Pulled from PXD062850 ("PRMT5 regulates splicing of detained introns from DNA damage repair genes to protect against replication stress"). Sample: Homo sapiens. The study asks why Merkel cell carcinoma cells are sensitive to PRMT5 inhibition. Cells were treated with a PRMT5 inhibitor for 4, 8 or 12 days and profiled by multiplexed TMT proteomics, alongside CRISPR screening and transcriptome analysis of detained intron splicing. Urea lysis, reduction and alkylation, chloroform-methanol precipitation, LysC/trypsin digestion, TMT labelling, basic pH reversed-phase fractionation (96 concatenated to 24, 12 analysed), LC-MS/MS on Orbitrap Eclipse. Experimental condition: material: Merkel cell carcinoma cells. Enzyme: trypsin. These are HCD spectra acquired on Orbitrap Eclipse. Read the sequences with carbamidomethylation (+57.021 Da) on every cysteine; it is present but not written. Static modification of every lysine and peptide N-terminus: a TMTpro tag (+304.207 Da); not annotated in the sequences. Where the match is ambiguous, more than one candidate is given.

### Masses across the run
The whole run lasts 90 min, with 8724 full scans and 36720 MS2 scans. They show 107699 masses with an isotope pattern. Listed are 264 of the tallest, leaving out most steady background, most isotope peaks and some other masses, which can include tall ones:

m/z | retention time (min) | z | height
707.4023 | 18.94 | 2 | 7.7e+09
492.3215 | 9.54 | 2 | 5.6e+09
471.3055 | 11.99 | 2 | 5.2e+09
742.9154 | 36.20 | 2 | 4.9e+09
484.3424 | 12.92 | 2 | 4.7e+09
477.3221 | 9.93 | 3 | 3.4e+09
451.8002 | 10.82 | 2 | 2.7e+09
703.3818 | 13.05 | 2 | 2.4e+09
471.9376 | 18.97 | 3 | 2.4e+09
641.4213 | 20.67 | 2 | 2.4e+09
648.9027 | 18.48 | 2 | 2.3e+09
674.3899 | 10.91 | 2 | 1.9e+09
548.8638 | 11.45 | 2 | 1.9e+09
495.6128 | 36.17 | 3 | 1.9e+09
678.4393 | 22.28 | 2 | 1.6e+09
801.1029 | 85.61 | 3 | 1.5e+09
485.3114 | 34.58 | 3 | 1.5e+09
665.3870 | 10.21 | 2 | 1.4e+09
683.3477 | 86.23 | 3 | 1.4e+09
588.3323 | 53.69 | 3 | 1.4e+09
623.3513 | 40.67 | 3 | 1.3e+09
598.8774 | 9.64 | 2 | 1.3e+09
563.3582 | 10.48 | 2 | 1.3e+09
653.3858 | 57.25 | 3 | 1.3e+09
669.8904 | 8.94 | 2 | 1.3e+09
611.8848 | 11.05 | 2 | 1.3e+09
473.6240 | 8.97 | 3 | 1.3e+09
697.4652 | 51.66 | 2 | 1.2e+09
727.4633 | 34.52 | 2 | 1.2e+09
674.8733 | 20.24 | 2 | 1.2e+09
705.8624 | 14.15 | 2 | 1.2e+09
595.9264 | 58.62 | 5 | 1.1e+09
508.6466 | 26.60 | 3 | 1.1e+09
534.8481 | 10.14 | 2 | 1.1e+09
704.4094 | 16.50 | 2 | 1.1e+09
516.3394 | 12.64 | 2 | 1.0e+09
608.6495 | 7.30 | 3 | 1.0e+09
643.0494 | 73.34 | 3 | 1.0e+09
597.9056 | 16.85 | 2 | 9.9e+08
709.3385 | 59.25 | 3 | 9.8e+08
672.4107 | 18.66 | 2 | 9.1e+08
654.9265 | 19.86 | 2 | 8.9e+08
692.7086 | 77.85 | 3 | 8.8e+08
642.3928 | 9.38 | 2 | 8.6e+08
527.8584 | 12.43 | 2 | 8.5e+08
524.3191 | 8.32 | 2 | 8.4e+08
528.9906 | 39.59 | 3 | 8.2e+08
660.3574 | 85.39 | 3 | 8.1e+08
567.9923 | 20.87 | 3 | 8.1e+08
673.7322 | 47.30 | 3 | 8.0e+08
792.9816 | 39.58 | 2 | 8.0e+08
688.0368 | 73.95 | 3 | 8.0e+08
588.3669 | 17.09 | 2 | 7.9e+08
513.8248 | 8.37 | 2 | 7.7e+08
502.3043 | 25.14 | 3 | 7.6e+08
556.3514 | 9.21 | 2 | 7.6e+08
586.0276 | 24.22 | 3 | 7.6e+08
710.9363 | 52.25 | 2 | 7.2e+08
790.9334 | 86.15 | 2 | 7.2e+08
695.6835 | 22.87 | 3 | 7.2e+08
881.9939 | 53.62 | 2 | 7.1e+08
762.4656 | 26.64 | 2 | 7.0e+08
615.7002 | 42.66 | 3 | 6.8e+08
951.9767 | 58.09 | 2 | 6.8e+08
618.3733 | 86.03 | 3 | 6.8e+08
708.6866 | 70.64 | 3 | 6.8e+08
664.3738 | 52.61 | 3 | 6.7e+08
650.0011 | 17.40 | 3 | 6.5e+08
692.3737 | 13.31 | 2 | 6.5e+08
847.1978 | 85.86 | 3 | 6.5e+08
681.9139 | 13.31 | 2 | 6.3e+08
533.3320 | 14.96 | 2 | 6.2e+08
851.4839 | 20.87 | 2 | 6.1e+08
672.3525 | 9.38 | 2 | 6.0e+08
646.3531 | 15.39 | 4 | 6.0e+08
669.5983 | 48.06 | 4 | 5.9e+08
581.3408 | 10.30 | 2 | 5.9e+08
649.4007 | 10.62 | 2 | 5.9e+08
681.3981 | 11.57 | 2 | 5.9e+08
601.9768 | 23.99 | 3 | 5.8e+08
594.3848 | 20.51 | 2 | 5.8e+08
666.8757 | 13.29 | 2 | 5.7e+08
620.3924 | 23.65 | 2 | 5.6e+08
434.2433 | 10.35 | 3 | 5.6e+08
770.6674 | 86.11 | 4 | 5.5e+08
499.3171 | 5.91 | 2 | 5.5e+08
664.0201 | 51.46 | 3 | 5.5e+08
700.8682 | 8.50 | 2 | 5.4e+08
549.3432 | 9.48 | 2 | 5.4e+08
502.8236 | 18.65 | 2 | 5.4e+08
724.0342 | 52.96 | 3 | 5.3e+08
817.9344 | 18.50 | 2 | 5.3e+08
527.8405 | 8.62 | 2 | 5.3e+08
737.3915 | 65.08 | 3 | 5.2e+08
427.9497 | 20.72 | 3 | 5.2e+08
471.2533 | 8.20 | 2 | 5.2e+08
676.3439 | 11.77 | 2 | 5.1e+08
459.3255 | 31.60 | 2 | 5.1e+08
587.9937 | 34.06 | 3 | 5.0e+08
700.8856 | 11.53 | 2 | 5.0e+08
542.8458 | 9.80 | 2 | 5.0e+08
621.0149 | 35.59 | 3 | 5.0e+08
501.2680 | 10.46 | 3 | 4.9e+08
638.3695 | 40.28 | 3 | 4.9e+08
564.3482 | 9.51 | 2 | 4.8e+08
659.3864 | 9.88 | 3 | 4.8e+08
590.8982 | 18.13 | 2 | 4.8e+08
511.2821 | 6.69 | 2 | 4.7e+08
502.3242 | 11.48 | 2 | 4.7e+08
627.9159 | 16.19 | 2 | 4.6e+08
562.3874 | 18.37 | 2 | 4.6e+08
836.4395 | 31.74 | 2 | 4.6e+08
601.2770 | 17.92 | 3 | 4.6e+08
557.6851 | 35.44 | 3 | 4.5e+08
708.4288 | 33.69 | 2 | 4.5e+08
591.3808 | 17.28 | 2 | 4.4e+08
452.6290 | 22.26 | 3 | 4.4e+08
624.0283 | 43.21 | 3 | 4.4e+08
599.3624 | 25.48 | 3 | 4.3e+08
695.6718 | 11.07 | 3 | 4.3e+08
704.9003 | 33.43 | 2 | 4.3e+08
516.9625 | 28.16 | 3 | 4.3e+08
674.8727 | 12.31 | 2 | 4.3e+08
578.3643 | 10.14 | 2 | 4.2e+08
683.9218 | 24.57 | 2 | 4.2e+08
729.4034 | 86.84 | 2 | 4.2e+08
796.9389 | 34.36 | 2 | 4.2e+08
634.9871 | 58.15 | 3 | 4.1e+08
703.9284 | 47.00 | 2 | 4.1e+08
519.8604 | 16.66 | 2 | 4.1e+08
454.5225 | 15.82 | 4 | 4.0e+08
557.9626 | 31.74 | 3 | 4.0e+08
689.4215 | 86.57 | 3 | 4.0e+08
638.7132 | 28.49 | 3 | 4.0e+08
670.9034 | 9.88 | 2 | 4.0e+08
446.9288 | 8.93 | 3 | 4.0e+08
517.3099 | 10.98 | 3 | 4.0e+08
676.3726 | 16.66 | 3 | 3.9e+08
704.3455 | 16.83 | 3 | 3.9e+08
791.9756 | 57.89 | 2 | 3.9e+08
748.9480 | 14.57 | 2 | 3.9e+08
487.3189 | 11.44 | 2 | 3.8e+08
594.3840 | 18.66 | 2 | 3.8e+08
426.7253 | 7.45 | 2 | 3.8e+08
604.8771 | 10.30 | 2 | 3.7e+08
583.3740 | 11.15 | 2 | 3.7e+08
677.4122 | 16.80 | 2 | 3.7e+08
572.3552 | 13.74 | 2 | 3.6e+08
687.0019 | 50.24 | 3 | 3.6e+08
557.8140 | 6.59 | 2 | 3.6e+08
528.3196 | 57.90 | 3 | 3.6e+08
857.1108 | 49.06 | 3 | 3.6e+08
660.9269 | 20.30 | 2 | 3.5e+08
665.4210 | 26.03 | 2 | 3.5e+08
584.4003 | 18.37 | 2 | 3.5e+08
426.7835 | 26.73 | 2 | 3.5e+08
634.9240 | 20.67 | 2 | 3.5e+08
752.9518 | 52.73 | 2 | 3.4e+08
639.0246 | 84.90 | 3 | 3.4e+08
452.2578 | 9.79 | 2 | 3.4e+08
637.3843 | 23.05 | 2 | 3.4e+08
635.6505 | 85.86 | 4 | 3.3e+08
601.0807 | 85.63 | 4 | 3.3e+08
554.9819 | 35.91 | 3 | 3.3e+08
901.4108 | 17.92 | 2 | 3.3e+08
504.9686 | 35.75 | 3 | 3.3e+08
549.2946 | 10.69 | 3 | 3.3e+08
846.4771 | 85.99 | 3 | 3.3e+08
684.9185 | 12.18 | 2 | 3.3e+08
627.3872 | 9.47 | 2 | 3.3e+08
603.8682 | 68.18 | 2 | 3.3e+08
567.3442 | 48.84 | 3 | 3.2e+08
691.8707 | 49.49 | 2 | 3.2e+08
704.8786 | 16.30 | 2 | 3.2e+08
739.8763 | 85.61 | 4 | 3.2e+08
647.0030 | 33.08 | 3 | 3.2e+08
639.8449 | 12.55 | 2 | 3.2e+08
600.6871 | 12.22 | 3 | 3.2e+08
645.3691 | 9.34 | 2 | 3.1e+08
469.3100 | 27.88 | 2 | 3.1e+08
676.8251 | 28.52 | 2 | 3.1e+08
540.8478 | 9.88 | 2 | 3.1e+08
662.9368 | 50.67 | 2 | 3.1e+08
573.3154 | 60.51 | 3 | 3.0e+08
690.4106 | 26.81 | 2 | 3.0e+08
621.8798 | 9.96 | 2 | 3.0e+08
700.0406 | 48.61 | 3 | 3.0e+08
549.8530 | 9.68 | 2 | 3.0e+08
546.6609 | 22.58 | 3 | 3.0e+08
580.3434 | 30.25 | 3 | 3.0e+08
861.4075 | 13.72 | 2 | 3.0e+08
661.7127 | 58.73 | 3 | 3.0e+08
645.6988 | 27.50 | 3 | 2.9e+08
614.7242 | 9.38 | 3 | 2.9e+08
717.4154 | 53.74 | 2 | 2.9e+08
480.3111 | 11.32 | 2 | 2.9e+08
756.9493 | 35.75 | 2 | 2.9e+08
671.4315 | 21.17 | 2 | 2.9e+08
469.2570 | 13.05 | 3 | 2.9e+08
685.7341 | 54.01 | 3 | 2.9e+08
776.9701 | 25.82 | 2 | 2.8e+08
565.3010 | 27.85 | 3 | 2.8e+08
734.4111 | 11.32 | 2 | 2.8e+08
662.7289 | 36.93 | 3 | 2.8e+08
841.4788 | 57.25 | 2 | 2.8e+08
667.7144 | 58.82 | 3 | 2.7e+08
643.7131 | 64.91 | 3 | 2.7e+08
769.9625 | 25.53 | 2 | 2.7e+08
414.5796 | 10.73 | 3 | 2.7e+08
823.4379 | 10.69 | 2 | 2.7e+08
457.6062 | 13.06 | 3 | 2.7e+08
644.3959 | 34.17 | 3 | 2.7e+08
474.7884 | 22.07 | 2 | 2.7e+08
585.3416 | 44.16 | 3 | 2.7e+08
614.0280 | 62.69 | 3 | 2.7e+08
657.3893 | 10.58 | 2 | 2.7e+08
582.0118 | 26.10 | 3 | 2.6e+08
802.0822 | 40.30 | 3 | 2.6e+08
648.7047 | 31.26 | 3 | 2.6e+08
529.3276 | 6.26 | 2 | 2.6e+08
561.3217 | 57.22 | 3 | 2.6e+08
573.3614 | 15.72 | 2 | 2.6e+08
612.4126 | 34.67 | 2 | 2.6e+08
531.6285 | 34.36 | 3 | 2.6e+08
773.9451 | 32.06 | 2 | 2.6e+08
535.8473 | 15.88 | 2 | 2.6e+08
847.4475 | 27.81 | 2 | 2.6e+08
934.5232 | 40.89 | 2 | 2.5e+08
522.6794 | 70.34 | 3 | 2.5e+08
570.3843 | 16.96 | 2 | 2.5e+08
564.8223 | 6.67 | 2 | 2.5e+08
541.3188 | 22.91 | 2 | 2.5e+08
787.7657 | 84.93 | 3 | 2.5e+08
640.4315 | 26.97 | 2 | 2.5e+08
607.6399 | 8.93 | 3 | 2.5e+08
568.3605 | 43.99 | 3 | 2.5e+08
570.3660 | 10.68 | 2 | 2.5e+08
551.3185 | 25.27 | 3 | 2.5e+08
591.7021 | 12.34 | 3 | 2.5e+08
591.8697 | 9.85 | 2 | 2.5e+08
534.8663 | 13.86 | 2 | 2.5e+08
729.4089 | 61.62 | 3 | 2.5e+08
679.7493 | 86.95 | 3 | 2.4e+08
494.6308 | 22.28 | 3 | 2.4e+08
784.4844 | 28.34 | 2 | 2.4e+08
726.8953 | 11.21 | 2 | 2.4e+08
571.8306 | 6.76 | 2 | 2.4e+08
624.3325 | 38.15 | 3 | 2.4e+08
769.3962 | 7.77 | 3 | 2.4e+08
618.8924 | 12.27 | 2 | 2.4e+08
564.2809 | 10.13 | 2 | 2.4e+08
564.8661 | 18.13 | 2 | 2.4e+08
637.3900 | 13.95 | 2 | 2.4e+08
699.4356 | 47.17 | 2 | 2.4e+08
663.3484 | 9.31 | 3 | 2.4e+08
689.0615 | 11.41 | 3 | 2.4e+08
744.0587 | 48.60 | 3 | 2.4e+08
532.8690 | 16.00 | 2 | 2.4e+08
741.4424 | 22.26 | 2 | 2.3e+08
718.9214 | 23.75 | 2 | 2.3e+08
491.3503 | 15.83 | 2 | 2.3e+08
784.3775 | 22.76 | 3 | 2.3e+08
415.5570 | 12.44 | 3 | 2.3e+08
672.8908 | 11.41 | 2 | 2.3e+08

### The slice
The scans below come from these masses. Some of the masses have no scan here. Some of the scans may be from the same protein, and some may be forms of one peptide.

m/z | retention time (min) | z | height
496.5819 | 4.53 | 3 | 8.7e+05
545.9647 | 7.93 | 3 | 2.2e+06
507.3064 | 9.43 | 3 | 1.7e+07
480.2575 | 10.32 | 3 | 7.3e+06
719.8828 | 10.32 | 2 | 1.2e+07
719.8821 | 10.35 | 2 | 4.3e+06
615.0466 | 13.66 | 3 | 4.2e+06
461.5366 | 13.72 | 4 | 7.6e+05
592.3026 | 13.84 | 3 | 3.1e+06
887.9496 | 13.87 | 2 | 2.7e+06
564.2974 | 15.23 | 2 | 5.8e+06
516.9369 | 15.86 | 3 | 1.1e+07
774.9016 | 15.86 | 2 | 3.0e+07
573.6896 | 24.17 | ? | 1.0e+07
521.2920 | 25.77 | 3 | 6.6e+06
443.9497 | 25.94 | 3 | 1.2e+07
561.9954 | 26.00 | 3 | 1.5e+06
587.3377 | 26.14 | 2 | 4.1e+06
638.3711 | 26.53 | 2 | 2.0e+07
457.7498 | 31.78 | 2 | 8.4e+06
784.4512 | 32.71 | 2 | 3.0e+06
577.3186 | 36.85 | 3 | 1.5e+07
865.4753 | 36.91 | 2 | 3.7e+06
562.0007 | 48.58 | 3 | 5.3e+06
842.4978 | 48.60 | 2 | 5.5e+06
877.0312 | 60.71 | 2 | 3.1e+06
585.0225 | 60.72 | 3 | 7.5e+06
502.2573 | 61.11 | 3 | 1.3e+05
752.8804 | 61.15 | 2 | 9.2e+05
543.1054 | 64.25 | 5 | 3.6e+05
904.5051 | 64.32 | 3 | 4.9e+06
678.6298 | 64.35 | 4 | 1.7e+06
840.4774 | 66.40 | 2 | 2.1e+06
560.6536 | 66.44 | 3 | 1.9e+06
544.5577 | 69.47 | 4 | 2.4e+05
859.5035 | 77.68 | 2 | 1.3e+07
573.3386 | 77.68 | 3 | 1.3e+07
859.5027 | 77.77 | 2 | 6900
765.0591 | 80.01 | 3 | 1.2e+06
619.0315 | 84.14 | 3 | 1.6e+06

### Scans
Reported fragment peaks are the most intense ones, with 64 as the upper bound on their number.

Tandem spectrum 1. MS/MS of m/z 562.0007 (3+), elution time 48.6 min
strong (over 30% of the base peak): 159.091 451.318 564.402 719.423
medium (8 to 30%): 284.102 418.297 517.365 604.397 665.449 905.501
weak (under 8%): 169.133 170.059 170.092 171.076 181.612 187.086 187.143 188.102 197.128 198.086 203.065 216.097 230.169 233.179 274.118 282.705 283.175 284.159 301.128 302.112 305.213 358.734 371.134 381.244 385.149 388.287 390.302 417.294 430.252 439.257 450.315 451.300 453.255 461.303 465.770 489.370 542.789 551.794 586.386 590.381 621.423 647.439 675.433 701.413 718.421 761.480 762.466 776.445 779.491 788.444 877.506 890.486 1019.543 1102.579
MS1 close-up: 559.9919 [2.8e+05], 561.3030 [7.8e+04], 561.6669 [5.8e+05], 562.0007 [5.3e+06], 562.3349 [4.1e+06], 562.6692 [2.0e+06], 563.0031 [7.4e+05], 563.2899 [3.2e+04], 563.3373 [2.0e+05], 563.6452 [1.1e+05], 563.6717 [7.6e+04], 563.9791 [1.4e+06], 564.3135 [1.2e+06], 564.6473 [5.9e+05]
Leading candidate: LVSDWNTLK
Conf.: 99%
Protein: Bargin (BARGIN, Q6ZT62) (or a close relative)
Annotation: 159.091 is immonium W | 188.102 is NT-CO internal | 198.086 is NT-H2O internal | 203.065 is SD internal | 216.097 is NT internal | 274.118 is DW-CO internal | 282.705 is y2²⁺ | 301.128 is WN internal | 302.112 is DW internal | 305.213 is cleaved tag | 381.244 is y4-H2O²⁺ | 390.302 is a1 | 418.297 is b1 | 451.318 is y1 | 489.370 is a2 | 517.365 is b2 | 564.402 is y2 | 586.386 is b3-H2O | 604.397 is b3 | 647.439 is y3-H2O | 665.449 is y3 | 701.413 is b4-H2O | 719.423 is b4 | 761.480 is y4-H2O | 762.466 is y4-NH3 | 779.491 is y4 | 877.506 is a5 | 905.501 is b5 | 1019.543 is b6 | 1102.579 is b7-H2O

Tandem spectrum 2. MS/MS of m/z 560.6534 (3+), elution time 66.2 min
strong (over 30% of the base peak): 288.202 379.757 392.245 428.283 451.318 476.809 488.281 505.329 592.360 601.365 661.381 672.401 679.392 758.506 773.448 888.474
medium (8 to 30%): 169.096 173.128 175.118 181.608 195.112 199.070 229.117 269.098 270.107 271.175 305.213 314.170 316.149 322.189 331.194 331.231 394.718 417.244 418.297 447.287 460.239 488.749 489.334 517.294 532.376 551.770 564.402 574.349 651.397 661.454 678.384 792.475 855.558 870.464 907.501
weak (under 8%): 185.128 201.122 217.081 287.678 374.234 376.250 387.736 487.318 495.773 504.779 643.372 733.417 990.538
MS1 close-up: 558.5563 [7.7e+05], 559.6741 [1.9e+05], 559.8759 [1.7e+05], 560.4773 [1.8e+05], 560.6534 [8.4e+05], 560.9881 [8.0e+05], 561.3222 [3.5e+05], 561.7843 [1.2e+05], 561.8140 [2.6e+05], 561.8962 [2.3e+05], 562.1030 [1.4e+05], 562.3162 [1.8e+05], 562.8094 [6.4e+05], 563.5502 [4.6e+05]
Leading candidate: SLSSLDTALAELR
Conf.: 99%
Protein: Bargin (BARGIN, Q6ZT62) (or a close relative)
Annotation: 173.128 is LS-CO internal | 175.118 is y1 | 185.128 is AL internal | 199.070 is DT-H2O internal | 201.122 is LS internal | 217.081 is DT internal | 229.117 is LD internal | 271.175 is y2-NH3 | 288.202 is y2 | 305.213 is cleaved tag | 314.170 is LAE internal | 316.149 is SLD internal | 392.245 is b1 | 417.244 is y3 | 487.318 is b2-H2O | 488.281 is y4 | 505.329 is b2 | 574.349 is b3-H2O | 592.360 is b3 | 601.365 is y5 | 651.397 is a4 | 661.381 is b4-H2O | 672.401 is y6 | 679.392 is b4 | 773.448 is y7 | 792.475 is b5 | 870.464 is y8-H2O | 888.474 is y8 | 907.501 is b6 | 990.538 is b7-H2O

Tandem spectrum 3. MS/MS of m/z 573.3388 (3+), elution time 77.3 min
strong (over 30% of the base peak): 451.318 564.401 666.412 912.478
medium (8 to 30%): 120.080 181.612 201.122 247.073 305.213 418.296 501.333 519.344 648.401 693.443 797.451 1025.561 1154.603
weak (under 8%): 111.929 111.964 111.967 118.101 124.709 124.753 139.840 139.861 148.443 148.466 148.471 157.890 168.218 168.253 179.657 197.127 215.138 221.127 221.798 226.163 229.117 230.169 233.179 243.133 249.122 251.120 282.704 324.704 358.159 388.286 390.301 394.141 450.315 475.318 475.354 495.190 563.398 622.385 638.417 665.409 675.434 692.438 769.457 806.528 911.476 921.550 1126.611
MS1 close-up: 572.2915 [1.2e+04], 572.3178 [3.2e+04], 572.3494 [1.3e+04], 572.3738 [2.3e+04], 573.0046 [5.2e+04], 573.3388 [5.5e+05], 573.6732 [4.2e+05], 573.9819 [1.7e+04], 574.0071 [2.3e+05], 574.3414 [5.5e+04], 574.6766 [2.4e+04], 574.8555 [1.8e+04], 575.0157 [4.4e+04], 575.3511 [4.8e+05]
Leading candidate: LTFMDLELK
Conf.: 99%
Protein: Structural maintenance of chromosomes flexible hinge domain-containing protein 1 (SMCHD1, A6NHR9)
Annotation: 120.080 is immonium F | 201.122 is DL-CO internal | 215.138 is LE-CO internal | 221.127 is TF-CO internal | 226.163 is y1²⁺ | 229.117 is DL internal | 243.133 is LE internal | 247.073 is MD internal | 249.122 is TF internal | 282.704 is y2²⁺ | 305.213 is cleaved tag | 358.159 is DLE internal | 390.301 is a1 | 394.141 is FMD internal | 418.296 is b1 | 451.318 is y1 | 495.190 is TFMD internal | 501.333 is b2-H2O | 519.344 is b2 | 564.401 is y2 | 638.417 is a3 | 648.401 is b3-H2O | 666.412 is b3 | 675.434 is y3-H2O | 693.443 is y3 | 769.457 is a4 | 797.451 is b4 | 806.528 is y4 | 912.478 is b5 | 921.550 is y5 | 1025.561 is b6 | 1126.611 is a7 | 1154.603 is b7

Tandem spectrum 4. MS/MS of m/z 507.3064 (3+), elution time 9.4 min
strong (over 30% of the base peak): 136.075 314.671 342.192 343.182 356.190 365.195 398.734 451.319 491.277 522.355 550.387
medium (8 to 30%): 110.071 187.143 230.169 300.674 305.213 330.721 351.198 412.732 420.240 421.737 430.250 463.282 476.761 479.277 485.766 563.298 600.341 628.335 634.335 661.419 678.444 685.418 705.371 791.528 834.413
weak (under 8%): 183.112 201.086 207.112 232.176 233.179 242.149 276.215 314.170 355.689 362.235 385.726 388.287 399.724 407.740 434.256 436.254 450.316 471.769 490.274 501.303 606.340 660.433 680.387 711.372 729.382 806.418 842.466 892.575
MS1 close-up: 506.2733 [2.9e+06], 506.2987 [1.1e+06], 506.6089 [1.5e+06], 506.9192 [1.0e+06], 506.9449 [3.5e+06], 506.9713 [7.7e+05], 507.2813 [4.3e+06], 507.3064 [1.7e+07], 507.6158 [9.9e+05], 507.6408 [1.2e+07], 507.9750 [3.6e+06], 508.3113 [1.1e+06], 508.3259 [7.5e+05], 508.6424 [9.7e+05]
Leading candidate: GEHTLQVK
Conf.: 99%
Protein: Structural maintenance of chromosomes flexible hinge domain-containing protein 1 (SMCHD1, A6NHR9)
Annotation: 110.071 is immonium H | 242.149 is LQ internal | 305.213 is cleaved tag | 314.671 is b3²⁺ | 356.190 is b4-H2O²⁺ | 362.235 is b1 | 365.195 is b4²⁺ | 412.732 is b5-H2O²⁺ | 421.737 is b5²⁺ | 451.319 is y1 | 463.282 is a2 | 476.761 is b6-H2O²⁺ | 485.766 is b6²⁺ | 491.277 is b2 | 501.303 is p-H2O³⁺ | 550.387 is y2 | 600.341 is a3 | 628.335 is b3 | 660.433 is y3-H2O | 661.419 is y3-NH3 | 678.444 is y3 | 711.372 is b4-H2O | 729.382 is b4 | 791.528 is y4 | 842.466 is b5 | 892.575 is y5

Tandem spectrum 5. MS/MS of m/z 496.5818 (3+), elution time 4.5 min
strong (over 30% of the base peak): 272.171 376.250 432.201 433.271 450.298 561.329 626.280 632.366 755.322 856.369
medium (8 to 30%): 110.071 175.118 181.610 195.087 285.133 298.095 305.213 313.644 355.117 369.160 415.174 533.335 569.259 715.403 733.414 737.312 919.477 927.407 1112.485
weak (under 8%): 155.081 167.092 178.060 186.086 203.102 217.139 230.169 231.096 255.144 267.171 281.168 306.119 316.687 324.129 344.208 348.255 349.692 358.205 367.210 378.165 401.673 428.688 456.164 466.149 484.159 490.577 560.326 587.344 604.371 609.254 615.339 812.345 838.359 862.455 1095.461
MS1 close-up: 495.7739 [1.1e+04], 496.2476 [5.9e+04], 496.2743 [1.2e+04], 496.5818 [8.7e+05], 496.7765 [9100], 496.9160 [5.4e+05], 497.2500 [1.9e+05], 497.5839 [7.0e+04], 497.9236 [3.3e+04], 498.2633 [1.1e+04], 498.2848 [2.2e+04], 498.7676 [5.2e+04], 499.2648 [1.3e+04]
Leading candidate: AGQATEGHCPR
Conf.: 99%
Protein: Selenocysteine-specific elongation factor (EEFSEC, P57772)
Annotation: 110.071 is immonium H | 167.092 is GH-CO internal | 175.118 is y1 | 186.086 is GQ internal | 195.087 is GH internal | 203.102 is TE-CO internal | 231.096 is TE internal | 255.144 is y2-NH3 | 272.171 is y2 | 285.133 is y4²⁺ | 298.095 is HC internal | 305.213 is cleaved tag | 306.119 is EGH-H2O internal | 313.644 is y5²⁺ | 324.129 is EGH internal | 348.255 is a1 | 355.117 is GHC internal | 369.160 is y6-H2O²⁺ | 376.250 is b1 | 378.165 is y6²⁺ | 415.174 is y3-NH3 | 428.688 is y7²⁺ | 432.201 is y3 | 433.271 is b2 | 484.159 is EGHC internal | 490.577 is p-H2O³⁺ | 533.335 is a3 | 561.329 is b3 | 569.259 is y4 | 604.371 is a4 | 609.254 is y5-NH3 | 615.339 is b4-NH3 | 626.280 is y5 | 632.366 is b4 | 715.403 is b5-H2O | 733.414 is b5 | 737.312 is y6-H2O | 755.322 is y6 | 838.359 is y7-H2O | 856.369 is y7 | 862.455 is b6 | 919.477 is b7 | 927.407 is y8 | 1095.461 is y10-NH3 | 1112.485 is y10

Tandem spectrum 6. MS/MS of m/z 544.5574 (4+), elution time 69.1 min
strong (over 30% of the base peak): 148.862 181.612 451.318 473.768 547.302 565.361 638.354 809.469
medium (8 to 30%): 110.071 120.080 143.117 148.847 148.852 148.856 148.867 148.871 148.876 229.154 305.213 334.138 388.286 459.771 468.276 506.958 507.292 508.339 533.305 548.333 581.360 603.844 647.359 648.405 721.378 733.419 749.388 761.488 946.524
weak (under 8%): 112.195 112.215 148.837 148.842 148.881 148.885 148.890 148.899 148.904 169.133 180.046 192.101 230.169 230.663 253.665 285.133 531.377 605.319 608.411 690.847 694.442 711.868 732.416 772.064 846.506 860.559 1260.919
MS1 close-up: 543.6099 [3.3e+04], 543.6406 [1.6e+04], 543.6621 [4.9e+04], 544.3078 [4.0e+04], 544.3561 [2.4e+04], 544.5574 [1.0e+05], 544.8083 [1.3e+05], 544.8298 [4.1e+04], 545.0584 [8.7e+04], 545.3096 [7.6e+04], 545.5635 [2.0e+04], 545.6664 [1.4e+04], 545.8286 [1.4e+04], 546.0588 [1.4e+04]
Leading candidate: YLLDHFLSM[Oxidation]GINK
Conf.: 99%
Protein: Kinesin-like protein KIF21A (KIF21A, Q7Z4S6)
Annotation: 110.071 is immonium H | 120.080 is immonium F | 285.133 is HF internal | 305.213 is cleaved tag | 451.318 is y1 | 468.276 is b1 | 473.768 is b5²⁺ | 547.302 is b6²⁺ | 548.333 is y2-NH3 | 565.361 is y2 | 581.360 is b2 | 603.844 is b7²⁺ | 638.354 is b8-H2O²⁺ | 647.359 is b8²⁺ | 694.442 is b3 | 711.868 is b9-H2O²⁺ | 749.388 is b10²⁺ | 809.469 is b4 | 946.524 is b5

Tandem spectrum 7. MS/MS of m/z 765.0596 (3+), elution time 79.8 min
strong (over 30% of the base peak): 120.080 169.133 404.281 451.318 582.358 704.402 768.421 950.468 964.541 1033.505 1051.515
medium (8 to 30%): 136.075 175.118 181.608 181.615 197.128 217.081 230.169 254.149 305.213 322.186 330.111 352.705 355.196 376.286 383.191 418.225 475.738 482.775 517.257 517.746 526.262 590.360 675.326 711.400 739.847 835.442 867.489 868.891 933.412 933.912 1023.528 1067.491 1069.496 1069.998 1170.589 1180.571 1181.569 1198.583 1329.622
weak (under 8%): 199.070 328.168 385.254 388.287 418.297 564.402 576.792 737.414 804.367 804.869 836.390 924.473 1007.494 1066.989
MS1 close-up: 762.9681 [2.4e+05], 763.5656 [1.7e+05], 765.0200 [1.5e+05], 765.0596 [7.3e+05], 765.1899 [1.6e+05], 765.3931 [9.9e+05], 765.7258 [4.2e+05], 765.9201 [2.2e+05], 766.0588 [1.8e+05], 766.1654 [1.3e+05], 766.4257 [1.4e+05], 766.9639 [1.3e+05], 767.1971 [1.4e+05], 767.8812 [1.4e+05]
Leading candidate: VWNMDTFMPVGEMK
Conf.: 99%
Protein: Kinesin-like protein KIF21A (KIF21A, Q7Z4S6)
Annotation: 120.080 is immonium F | 169.133 is PV-CO internal | 197.128 is PV internal | 199.070 is DT-H2O internal | 217.081 is DT internal | 254.149 is PVG internal | 305.213 is cleaved tag | 328.168 is MPV internal | 376.286 is a1 | 383.191 is PVGE internal | 404.281 is b1 | 451.318 is y1 | 482.775 is y6²⁺ | 582.358 is y2 | 590.360 is b2 | 704.402 is b3 | 711.400 is y3 | 768.421 is y4 | 835.442 is b4 | 867.489 is y5 | 950.468 is b5 | 964.541 is y6 | 1033.505 is b6-H2O | 1051.515 is b6 | 1170.589 is a7 | 1180.571 is b7-H2O | 1181.569 is b7-H2O M+1 | 1198.583 is b7 | 1329.622 is b8

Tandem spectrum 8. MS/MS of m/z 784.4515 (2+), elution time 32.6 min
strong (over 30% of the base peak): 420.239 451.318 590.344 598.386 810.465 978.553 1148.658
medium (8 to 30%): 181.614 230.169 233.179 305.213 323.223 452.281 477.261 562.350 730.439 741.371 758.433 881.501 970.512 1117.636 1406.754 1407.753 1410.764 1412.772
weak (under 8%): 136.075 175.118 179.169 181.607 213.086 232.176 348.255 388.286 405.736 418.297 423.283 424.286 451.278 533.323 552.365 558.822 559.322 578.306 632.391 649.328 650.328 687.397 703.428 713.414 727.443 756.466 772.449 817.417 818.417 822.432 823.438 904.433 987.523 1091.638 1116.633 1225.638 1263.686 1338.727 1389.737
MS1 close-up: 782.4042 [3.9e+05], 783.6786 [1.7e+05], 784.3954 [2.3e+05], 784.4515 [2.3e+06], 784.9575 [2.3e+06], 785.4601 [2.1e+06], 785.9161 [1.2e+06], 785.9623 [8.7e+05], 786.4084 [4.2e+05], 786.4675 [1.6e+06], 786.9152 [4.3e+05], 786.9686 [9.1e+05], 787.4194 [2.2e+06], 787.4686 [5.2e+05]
Leading candidate: N[Deamidated]GLPAPDFK
Conf.: 99%
Protein: Kinesin-like protein KIF21A (KIF21A, Q7Z4S6)
Annotation: 213.086 is PD internal | 305.213 is cleaved tag | 405.736 is y4²⁺ | 420.239 is b1 | 451.318 is y1 | 477.261 is b2 | 562.350 is a3 | 590.344 is b3 | 598.386 is y2 | 687.397 is b4 | 713.414 is y3 | 730.439 is a5 | 758.433 is b5 | 810.465 is y4 | 881.501 is y5 | 970.512 is b7 | 978.553 is y6 | 1091.638 is y7 | 1148.658 is y8

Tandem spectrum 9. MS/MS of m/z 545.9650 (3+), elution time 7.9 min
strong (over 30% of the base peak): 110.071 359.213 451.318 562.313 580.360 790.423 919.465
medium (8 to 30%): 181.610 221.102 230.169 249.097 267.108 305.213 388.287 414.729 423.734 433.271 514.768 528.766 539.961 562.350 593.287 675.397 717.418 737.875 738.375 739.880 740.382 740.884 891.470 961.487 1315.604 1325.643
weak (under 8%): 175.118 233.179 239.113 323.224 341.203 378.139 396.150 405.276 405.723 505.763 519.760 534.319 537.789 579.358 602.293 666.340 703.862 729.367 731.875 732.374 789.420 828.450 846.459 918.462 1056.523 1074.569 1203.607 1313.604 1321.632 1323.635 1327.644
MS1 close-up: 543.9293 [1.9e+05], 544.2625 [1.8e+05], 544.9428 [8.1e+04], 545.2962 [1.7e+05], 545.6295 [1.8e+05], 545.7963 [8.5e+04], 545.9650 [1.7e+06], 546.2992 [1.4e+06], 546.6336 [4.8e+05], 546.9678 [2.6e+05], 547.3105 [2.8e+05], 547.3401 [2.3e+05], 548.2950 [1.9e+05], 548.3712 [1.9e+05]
Leading candidate: QELDEHEK
Conf.: 99%
Protein: Structural maintenance of chromosomes flexible hinge domain-containing protein 1 (SMCHD1, A6NHR9)
Annotation: 110.071 is immonium H | 239.113 is EH-CO internal | 249.097 is EH-H2O internal | 267.108 is EH internal | 305.213 is cleaved tag | 359.213 is y3²⁺ | 378.139 is EHE-H2O internal | 396.150 is EHE internal | 405.276 is a1 | 414.729 is y4-H2O²⁺ | 423.734 is y4²⁺ | 433.271 is b1 | 451.318 is y1 | 519.760 is b6-H2O²⁺ | 528.766 is b6²⁺ | 534.319 is a2 | 537.789 is y6²⁺ | 539.961 is p-H2O³⁺ | 562.313 is b2 | 562.350 is y2-H2O | 580.360 is y2 | 593.287 is b7²⁺ | 675.397 is b3 | 717.418 is y3 | 790.423 is b4 | 828.450 is y4-H2O | 846.459 is y4 | 891.470 is a5 | 919.465 is b5 | 961.487 is y5 | 1056.523 is b6 | 1074.569 is y6 | 1203.607 is y7

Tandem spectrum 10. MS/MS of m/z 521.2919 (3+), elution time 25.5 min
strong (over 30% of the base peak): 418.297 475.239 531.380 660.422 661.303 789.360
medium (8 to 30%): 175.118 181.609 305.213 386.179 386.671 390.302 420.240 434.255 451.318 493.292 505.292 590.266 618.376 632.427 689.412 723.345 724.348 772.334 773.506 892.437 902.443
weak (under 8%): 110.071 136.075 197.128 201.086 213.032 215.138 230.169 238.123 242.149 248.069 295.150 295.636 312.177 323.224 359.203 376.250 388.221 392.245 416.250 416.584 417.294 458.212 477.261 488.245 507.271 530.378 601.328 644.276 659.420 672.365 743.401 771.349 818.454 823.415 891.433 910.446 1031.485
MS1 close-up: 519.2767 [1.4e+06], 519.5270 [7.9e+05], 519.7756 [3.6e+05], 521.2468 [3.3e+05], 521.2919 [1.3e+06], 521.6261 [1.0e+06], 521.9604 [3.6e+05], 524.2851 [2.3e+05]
Leading candidate: LLEIQADYHR
Conf.: 99%
Protein: Bargin (BARGIN, Q6ZT62) (or a close relative)
Annotation: 110.071 is immonium H | 136.075 is immonium Y | 175.118 is y1 | 238.123 is y3²⁺ | 242.149 is IQ internal | 295.150 is y2-NH3 | 295.636 is y4²⁺ | 305.213 is cleaved tag | 312.177 is y2 | 386.179 is y6-H2O²⁺ | 386.671 is y6-NH3²⁺ | 390.302 is a1 | 418.297 is b1 | 458.212 is y3-NH3 | 475.239 is y3 | 531.380 is b2 | 590.266 is y4 | 632.427 is a3 | 644.276 is y5-NH3 | 660.422 is b3 | 661.303 is y5 | 771.349 is y6-H2O | 772.334 is y6-NH3 | 773.506 is b4 | 789.360 is y6 | 902.443 is y7 | 1031.485 is y8

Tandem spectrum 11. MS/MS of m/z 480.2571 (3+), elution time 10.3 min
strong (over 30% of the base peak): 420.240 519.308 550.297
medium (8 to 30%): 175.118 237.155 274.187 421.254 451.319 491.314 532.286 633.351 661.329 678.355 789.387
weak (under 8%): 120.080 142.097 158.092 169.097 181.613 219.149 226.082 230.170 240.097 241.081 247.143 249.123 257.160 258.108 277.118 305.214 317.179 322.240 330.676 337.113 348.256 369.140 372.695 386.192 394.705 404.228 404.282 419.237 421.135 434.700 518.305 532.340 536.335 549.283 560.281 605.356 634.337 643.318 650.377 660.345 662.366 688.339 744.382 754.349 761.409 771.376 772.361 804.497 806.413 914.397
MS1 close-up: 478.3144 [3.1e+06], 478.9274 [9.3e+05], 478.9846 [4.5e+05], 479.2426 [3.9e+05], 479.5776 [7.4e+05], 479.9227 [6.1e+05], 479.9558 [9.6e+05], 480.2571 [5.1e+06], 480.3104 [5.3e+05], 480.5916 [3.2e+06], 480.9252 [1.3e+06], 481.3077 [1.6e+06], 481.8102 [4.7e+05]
Leading candidate: DVNQQEFVR
Conf.: 99%
Protein: Small ribosomal subunit protein eS19 (RPS19, P39019)
Annotation: 120.080 is immonium F | 158.092 is y1-NH3 | 175.118 is y1 | 219.149 is FV-CO internal | 240.097 is QE-H2O internal | 247.143 is FV internal | 249.123 is EF-CO internal | 257.160 is y2-NH3 | 258.108 is QE internal | 274.187 is y2 | 277.118 is EF internal | 305.214 is cleaved tag | 330.676 is y5-H2O²⁺ | 394.705 is y6-H2O²⁺ | 404.228 is y3-NH3 | 420.240 is b1 | 421.254 is y3 | 491.314 is a2 | 519.308 is b2 | 532.286 is y4-H2O | 550.297 is y4 | 605.356 is a3 | 633.351 is b3 | 660.345 is y5-H2O | 661.329 is y5-NH3 | 678.355 is y5 | 744.382 is b4-NH3 | 761.409 is b4 | 789.387 is y6-NH3 | 806.413 is y6

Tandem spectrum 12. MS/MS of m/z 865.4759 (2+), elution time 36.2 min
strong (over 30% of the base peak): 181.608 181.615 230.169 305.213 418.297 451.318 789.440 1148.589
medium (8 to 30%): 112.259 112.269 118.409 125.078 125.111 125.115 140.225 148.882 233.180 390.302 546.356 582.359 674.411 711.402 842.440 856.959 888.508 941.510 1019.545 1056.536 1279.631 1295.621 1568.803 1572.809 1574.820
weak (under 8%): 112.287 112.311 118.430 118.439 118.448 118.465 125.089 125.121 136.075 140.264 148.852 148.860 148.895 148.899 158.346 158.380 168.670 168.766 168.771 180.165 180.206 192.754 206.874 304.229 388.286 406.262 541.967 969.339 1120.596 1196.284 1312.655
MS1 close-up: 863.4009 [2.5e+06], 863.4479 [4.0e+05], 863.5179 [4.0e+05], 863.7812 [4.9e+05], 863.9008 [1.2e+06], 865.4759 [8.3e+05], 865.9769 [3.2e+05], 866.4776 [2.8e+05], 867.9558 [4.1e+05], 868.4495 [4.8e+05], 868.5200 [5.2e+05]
Leading candidate: LQQDVMEMK
Conf.: 99%
Protein: Kinesin-like protein KIF21A (KIF21A, Q7Z4S6)
Annotation: 305.213 is cleaved tag | 390.302 is a1 | 418.297 is b1 | 451.318 is y1 | 546.356 is b2 | 582.359 is y2 | 674.411 is b3 | 711.402 is y3 | 789.440 is b4 | 842.440 is y4 | 856.959 is p-NH3²⁺ | 888.508 is b5 | 941.510 is y5 | 1019.545 is b6 | 1056.536 is y6 | 1120.596 is a7 | 1148.589 is b7 | 1279.631 is b8 | 1295.621 is y8-NH3 | 1312.655 is y8

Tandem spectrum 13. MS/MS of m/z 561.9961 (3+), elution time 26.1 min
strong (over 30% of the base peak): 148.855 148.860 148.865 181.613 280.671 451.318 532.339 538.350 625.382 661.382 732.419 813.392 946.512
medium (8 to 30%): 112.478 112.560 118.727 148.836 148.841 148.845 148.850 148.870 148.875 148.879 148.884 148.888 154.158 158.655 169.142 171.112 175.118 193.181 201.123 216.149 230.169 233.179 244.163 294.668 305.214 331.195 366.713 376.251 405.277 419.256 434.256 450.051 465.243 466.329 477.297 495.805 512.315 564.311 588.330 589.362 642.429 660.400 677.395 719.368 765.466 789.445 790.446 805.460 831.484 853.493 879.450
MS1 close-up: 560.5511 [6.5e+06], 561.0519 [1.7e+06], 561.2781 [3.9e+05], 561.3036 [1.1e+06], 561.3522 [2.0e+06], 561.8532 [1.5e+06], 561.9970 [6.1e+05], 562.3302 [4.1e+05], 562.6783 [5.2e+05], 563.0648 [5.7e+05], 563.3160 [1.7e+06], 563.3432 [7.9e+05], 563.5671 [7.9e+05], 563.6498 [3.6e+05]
Leading candidate: NLEAVDISSK
Conf.: 99%
Protein: Zinc finger protein 611 (ZNF611, Q8N823) (or a close relative)
Annotation: 305.214 is cleaved tag | 419.256 is b1 | 451.318 is y1 | 532.339 is b2 | 538.350 is y2 | 625.382 is y3 | 661.382 is b3 | 732.419 is b4 | 831.484 is b5 | 853.493 is y5 | 946.512 is b6

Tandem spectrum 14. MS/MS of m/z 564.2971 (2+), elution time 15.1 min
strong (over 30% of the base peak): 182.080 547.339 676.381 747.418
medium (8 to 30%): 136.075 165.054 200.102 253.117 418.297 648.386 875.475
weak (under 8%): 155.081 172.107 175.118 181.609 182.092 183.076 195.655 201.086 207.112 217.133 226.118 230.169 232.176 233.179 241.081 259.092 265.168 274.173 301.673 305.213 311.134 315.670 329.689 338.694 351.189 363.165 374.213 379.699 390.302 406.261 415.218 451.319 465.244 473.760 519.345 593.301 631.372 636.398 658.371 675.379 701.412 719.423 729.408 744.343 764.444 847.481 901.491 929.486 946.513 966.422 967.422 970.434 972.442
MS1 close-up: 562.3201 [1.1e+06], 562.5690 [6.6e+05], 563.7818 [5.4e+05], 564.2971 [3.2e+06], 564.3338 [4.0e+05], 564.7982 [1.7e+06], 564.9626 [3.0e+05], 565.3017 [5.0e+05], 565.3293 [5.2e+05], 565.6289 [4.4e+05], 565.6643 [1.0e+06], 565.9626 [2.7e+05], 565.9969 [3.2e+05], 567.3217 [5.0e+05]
Leading candidate: LEEAQAY
Conf.: 99%
Protein: Bargin (BARGIN, Q6ZT62) (or a close relative)
Annotation: 136.075 is immonium Y | 172.107 is AQ-CO internal | 182.080 is y1 | 183.076 is EA-H2O internal | 200.102 is AQ internal | 201.086 is EA internal | 241.081 is EE-H2O internal | 253.117 is y2 | 259.092 is EE internal | 305.213 is cleaved tag | 363.165 is y3-H2O | 390.302 is a1 | 418.297 is b1 | 519.345 is a2 | 547.339 is b2 | 648.386 is a3 | 658.371 is b3-H2O | 676.381 is b3 | 719.423 is a4 | 729.408 is b4-H2O | 747.418 is b4 | 847.481 is a5 | 875.475 is b5 | 929.486 is b6-NH3 | 946.513 is b6

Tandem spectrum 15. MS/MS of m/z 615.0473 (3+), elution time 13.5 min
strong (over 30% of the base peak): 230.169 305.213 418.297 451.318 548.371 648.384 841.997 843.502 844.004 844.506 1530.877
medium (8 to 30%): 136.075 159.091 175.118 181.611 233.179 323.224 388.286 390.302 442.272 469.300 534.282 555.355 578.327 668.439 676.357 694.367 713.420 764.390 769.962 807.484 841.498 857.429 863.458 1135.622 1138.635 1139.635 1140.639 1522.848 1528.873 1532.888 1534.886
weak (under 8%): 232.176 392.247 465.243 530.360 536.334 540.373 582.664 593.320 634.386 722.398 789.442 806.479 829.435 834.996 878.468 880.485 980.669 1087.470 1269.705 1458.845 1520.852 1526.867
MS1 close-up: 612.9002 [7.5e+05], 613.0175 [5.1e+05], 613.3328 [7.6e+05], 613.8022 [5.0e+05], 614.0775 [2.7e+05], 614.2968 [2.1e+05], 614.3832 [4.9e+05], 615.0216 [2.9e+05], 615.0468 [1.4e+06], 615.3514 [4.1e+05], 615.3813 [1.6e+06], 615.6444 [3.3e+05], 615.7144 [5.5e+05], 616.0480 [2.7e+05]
Leading candidate: LCGEVKPK
Conf.: 99%
Protein: Kinesin-like protein KIF21A (KIF21A, Q7Z4S6)
Annotation: 305.213 is cleaved tag | 390.302 is a1 | 418.297 is b1 | 451.318 is y1 | 530.360 is y2-H2O | 540.373 is y4²⁺ | 548.371 is y2 | 578.327 is b2 | 648.384 is b6²⁺ | 713.420 is y7²⁺ | 764.390 is b4 | 863.458 is b5 | 980.669 is y3

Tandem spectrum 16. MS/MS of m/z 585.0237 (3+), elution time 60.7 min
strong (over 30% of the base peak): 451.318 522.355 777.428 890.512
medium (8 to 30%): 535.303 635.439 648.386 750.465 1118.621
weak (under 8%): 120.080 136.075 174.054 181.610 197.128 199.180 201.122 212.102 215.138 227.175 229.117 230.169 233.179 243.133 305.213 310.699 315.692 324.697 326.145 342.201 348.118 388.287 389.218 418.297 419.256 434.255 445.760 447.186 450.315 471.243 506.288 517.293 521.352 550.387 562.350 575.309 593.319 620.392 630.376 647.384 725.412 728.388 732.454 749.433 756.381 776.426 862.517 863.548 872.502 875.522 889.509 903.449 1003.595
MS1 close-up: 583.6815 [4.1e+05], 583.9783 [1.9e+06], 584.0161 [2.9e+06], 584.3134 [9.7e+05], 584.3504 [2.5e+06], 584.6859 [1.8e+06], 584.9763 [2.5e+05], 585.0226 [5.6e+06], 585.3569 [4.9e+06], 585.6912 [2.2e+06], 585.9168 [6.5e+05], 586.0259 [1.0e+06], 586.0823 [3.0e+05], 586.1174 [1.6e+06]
Leading candidate: ETIEIIDLAK
Conf.: 99%
Protein: Kinesin-like protein KIF21A (KIF21A, Q7Z4S6)
Annotation: 197.128 is TI-H2O internal | 199.180 is II-CO internal | 201.122 is ID-CO internal | 215.138 is TI internal | 227.175 is II internal | 229.117 is ID internal | 243.133 is IE internal | 305.213 is cleaved tag | 342.201 is IID internal | 434.255 is b1 | 451.318 is y1 | 471.243 is EIID internal | 517.293 is b2-H2O | 522.355 is y2 | 535.303 is b2 | 620.392 is a3 | 630.376 is b3-H2O | 635.439 is y3 | 648.386 is b3 | 732.454 is y4-H2O | 749.433 is a4 | 750.465 is y4 | 777.428 is b4 | 862.517 is a5 | 863.548 is y5 | 872.502 is b5-H2O | 890.512 is b5 | 1003.595 is b6 | 1118.621 is b7

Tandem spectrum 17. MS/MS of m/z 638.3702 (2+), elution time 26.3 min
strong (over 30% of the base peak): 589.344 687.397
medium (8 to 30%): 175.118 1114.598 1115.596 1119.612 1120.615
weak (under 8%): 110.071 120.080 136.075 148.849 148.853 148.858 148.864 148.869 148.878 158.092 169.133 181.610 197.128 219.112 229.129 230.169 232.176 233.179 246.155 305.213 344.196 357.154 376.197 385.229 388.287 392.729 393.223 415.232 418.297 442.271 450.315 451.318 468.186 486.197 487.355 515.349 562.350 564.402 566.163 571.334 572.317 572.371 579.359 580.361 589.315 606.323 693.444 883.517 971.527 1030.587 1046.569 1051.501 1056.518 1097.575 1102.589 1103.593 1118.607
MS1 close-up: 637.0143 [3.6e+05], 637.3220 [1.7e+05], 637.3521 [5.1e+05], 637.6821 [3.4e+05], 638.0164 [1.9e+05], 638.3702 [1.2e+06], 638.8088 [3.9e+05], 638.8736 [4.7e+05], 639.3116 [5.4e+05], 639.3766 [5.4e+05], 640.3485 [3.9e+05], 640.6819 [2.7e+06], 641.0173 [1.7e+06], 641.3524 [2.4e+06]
Leading candidate: PIGDPVFAR
Conf.: 99%
Protein: Structural maintenance of chromosomes flexible hinge domain-containing protein 1 (SMCHD1, A6NHR9)
Annotation: 120.080 is immonium F | 158.092 is y1-NH3 | 169.133 is PV-CO internal | 175.118 is y1 | 197.128 is PV internal | 219.112 is FA internal | 229.129 is y2-NH3 | 246.155 is y2 | 305.213 is cleaved tag | 344.196 is PVF internal | 376.197 is y3-NH3 | 393.223 is y3 | 415.232 is PVFA internal | 487.355 is a2 | 515.349 is b2 | 572.317 is y5-NH3 | 572.371 is b3 | 589.344 is y5 | 687.397 is b4 | 883.517 is b6 | 1030.587 is b7

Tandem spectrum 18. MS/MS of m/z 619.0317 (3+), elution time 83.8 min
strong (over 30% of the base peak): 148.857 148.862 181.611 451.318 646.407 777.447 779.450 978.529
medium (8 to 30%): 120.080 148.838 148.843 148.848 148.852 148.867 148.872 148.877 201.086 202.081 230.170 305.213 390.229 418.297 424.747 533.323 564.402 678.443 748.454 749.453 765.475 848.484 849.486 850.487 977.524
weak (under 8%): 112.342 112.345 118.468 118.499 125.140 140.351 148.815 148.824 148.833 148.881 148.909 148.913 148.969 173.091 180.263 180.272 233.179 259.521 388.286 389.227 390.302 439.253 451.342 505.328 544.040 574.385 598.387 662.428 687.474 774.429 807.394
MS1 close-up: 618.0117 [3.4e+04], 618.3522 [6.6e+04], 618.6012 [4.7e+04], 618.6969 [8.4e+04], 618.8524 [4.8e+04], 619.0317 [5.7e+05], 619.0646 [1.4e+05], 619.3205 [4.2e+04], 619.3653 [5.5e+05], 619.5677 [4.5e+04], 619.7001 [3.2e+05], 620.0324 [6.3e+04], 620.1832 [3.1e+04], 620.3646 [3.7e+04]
Leading candidate: LDLMAEISNLK
Conf.: 99%
Protein: Liprin-beta-1 (PPFIBP1, Q86W92)
Annotation: 305.213 is cleaved tag | 390.302 is a1 | 418.297 is b1 | 451.318 is y1 | 505.328 is a2 | 533.323 is b2 | 564.402 is y2 | 646.407 is b3 | 678.443 is y3 | 748.454 is y4-NH3 | 749.453 is a4 | 765.475 is y4 | 777.447 is b4 | 848.484 is b5 | 977.524 is b6

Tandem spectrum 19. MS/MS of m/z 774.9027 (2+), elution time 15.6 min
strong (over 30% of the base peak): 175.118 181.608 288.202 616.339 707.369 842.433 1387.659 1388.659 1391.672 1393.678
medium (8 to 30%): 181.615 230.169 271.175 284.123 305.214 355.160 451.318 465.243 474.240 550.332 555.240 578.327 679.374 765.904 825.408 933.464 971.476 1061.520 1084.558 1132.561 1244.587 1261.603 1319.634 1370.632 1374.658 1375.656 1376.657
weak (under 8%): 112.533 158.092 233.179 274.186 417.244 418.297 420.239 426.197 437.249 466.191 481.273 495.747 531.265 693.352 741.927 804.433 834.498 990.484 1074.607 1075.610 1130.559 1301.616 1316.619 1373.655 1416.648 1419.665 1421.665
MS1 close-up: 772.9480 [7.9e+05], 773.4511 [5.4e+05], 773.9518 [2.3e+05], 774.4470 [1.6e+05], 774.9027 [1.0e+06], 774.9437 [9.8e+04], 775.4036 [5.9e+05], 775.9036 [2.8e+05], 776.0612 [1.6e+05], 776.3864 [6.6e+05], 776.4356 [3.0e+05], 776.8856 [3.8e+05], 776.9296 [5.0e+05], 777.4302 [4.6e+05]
Leading candidate: CLEPEGAAELR
Conf.: 99%
Protein: Aminopeptidase B (RNPEP, Q9H4A4)
Annotation: 158.092 is y1-NH3 | 175.118 is y1 | 271.175 is y2-NH3 | 284.123 is PEG internal | 288.202 is y2 | 305.214 is cleaved tag | 355.160 is PEGA internal | 417.244 is y3 | 426.197 is PEGAA internal | 437.249 is a1 | 465.243 is b1 | 550.332 is a2 | 555.240 is PEGAAE internal | 578.327 is b2 | 616.339 is y6 | 679.374 is a3 | 707.369 is b3 | 825.408 is y8-NH3 | 842.433 is y8 | 933.464 is b5 | 971.476 is y9 | 990.484 is b6 | 1061.520 is b7 | 1084.558 is y10 | 1132.561 is b8 | 1261.603 is b9

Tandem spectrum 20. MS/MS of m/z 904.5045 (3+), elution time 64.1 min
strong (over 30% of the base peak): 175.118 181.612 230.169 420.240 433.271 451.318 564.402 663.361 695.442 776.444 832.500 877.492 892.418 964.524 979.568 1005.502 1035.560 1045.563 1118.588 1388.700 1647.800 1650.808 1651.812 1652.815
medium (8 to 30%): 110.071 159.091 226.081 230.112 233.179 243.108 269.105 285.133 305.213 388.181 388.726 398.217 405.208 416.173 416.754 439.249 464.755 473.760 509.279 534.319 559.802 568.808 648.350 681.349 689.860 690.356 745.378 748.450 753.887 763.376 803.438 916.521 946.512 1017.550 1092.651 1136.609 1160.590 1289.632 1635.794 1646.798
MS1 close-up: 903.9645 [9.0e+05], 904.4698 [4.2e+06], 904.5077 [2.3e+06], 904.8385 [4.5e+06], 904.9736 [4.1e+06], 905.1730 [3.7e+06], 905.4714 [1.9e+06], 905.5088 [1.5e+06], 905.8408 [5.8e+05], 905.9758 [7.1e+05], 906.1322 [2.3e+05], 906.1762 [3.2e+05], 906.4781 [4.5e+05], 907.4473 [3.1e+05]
Leading candidate: QTEITSATQNQLLFHMLK
Conf.: 99%
Protein: Kinesin-like protein KIF21A (KIF21A, Q7Z4S6)
Annotation: 110.071 is immonium H | 230.112 is TQ internal | 243.108 is QN internal | 269.105 is HM internal | 285.133 is FH internal | 305.213 is cleaved tag | 388.181 is SATQ internal | 398.217 is LFH internal | 416.173 is FHM internal | 416.754 is y4²⁺ | 433.271 is b1 | 451.318 is y1 | 534.319 is b2 | 564.402 is y2 | 663.361 is b3 | 695.442 is y3 | 748.450 is a4 | 776.444 is b4 | 832.500 is y4 | 877.492 is b5 | 946.512 is b6-H2O | 964.524 is b6 | 979.568 is y5 | 1017.550 is b7-H2O | 1035.560 is b7 | 1092.651 is y6 | 1118.588 is b8-H2O | 1136.609 is b8

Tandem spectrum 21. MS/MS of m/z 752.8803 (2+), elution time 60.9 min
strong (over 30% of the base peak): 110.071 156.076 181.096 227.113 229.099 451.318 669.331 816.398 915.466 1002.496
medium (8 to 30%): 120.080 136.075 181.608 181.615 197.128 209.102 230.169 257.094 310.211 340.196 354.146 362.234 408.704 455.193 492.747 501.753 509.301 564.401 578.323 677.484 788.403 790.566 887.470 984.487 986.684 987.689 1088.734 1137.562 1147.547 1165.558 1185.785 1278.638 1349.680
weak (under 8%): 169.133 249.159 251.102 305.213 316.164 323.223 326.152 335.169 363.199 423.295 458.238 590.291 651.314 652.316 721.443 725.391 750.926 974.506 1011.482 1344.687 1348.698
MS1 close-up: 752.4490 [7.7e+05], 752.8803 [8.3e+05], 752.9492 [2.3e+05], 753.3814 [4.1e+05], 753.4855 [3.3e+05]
Leading candidate: GFCFVSYLAH
Conf.: 99%
Protein: Aminopeptidase B (RNPEP, Q9H4A4)
Annotation: 110.071 is immonium H | 120.080 is immonium F | 136.075 is immonium Y | 156.076 is y1 | 209.102 is y2-H2O | 227.113 is y2 | 251.102 is SY internal | 305.213 is cleaved tag | 340.196 is y3 | 362.234 is b1 | 509.301 is b2 | 590.291 is y5 | 651.314 is b3-H2O | 669.331 is b3 | 788.403 is a4 | 816.398 is b4 | 887.470 is a5 | 915.466 is b5 | 974.506 is a6 | 984.487 is b6-H2O | 1002.496 is b6 | 1137.562 is a7 | 1147.547 is b7-H2O | 1165.558 is b7 | 1278.638 is b8 | 1349.680 is b9

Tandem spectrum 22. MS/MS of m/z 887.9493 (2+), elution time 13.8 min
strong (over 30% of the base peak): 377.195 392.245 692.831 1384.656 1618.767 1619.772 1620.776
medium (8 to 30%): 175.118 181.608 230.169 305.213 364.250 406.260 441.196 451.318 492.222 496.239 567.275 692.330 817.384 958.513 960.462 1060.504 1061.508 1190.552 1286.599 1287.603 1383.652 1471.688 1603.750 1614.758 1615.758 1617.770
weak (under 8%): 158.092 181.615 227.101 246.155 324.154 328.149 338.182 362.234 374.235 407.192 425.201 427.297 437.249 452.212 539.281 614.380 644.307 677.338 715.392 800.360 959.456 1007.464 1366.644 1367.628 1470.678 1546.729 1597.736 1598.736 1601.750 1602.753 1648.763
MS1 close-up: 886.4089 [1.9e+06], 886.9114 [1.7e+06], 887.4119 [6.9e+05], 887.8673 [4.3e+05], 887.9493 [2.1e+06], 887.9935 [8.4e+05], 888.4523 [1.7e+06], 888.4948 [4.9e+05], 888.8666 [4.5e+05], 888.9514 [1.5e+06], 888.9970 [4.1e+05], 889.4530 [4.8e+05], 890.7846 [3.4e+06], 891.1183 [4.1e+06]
Leading candidate: SPPETAAPVEDMAR
Conf.: 99%
Protein: Bargin (BARGIN, Q6ZT62) (or a close relative)
Annotation: 158.092 is y1-NH3 | 175.118 is y1 | 246.155 is y2 | 305.213 is cleaved tag | 324.154 is PPE internal | 328.149 is PET internal | 364.250 is a1 | 377.195 is y3 | 392.245 is b1 | 425.201 is PPET internal | 441.196 is PVED internal | 492.222 is y4 | 496.239 is PPETA internal | 567.275 is PPETAA internal | 692.330 is y13²⁺ | 715.392 is b4 | 800.360 is y7-NH3 | 817.384 is y7 | 958.513 is b7 | 959.456 is y9 | 960.462 is y9 M+1 | 1060.504 is y10 | 1286.599 is y12 | 1383.652 is y13

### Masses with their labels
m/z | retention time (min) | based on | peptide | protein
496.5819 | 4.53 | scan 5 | AGQATEGHCPR | EEFSEC
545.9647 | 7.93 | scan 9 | QELDEHEK | SMCHD1
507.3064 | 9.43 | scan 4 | GEHTLQVK | SMCHD1
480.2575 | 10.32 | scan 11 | DVNQQEFVR | RPS19
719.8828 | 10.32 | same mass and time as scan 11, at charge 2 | DVNQQEFVR | RPS19
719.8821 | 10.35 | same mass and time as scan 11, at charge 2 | DVNQQEFVR | RPS19
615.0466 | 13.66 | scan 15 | LCGEVKPK | KIF21A
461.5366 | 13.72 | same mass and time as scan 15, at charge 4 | LCGEVKPK | KIF21A
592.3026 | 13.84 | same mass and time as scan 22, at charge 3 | SPPETAAPVEDMAR | BARGIN (or a close relative)
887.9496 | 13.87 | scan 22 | SPPETAAPVEDMAR | BARGIN (or a close relative)
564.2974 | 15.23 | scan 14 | LEEAQAY | BARGIN (or a close relative)
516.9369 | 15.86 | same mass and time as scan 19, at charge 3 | CLEPEGAAELR | RNPEP
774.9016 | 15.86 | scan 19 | CLEPEGAAELR | RNPEP
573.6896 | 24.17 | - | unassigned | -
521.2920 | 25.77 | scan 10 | LLEIQADYHR | BARGIN (or a close relative)
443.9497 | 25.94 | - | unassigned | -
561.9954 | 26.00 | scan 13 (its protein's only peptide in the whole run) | NLEAVDISSK | ZNF611 (or a close relative) (rests on one peptide)
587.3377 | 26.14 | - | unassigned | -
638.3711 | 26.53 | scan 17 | PIGDPVFAR | SMCHD1
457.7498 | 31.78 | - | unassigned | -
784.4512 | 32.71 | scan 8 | N[Deamidated]GLPAPDFK | KIF21A
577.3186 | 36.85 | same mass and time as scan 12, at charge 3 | LQQDVMEMK | KIF21A
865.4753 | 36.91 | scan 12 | LQQDVMEMK | KIF21A
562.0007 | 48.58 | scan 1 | LVSDWNTLK | BARGIN (or a close relative)
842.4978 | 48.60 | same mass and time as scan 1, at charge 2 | LVSDWNTLK | BARGIN (or a close relative)
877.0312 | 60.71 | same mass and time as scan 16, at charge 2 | ETIEIIDLAK | KIF21A
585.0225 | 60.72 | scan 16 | ETIEIIDLAK | KIF21A
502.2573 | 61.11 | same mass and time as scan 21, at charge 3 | GFCFVSYLAH | RNPEP
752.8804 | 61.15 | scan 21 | GFCFVSYLAH | RNPEP
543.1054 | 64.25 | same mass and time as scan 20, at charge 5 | QTEITSATQNQLLFHMLK | KIF21A
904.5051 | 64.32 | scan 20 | QTEITSATQNQLLFHMLK | KIF21A
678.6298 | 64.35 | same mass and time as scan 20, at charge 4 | QTEITSATQNQLLFHMLK | KIF21A
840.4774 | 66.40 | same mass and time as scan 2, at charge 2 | SLSSLDTALAELR | BARGIN (or a close relative)
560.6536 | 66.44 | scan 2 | SLSSLDTALAELR | BARGIN (or a close relative)
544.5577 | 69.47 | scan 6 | YLLDHFLSM[Oxidation]GINK | KIF21A
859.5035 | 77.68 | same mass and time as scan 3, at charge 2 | LTFMDLELK | SMCHD1
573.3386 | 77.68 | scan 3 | LTFMDLELK | SMCHD1
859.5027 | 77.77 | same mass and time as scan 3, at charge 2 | LTFMDLELK | SMCHD1
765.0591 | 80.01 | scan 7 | VWNMDTFMPVGEMK | KIF21A
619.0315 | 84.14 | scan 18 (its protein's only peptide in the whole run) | LDLMAEISNLK | PPFIBP1 (rests on one peptide)

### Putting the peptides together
- Scans 1, 2, 10, 14 and 22: 5 peptides of Bargin (BARGIN, Q6ZT62). These scans cover residues 156-164, 238-247, 249-261, 558-571 and 645-651 of its 677 residues. Each could also come from a close relative.
- Scans 3, 4, 9 and 17: 4 peptides of Structural maintenance of chromosomes flexible hinge domain-containing protein 1 (SMCHD1, A6NHR9). These scans cover residues 526-534, 1337-1344, 1803-1811 and 1943-1950 of its 2005 residues.
- Scans 6, 7, 8, 12, 15, 16 and 20: 7 peptides of Kinesin-like protein KIF21A (KIF21A, Q7Z4S6). These scans cover residues 135-143, 533-542, 759-767, 1039-1051, 1071-1088, 1143-1150 and 1610-1623 of its 1674 residues.
- Scans 19 and 21: 2 peptides of Aminopeptidase B (RNPEP, Q9H4A4). These scans cover residues 69-79 and 417-426 of its 650 residues.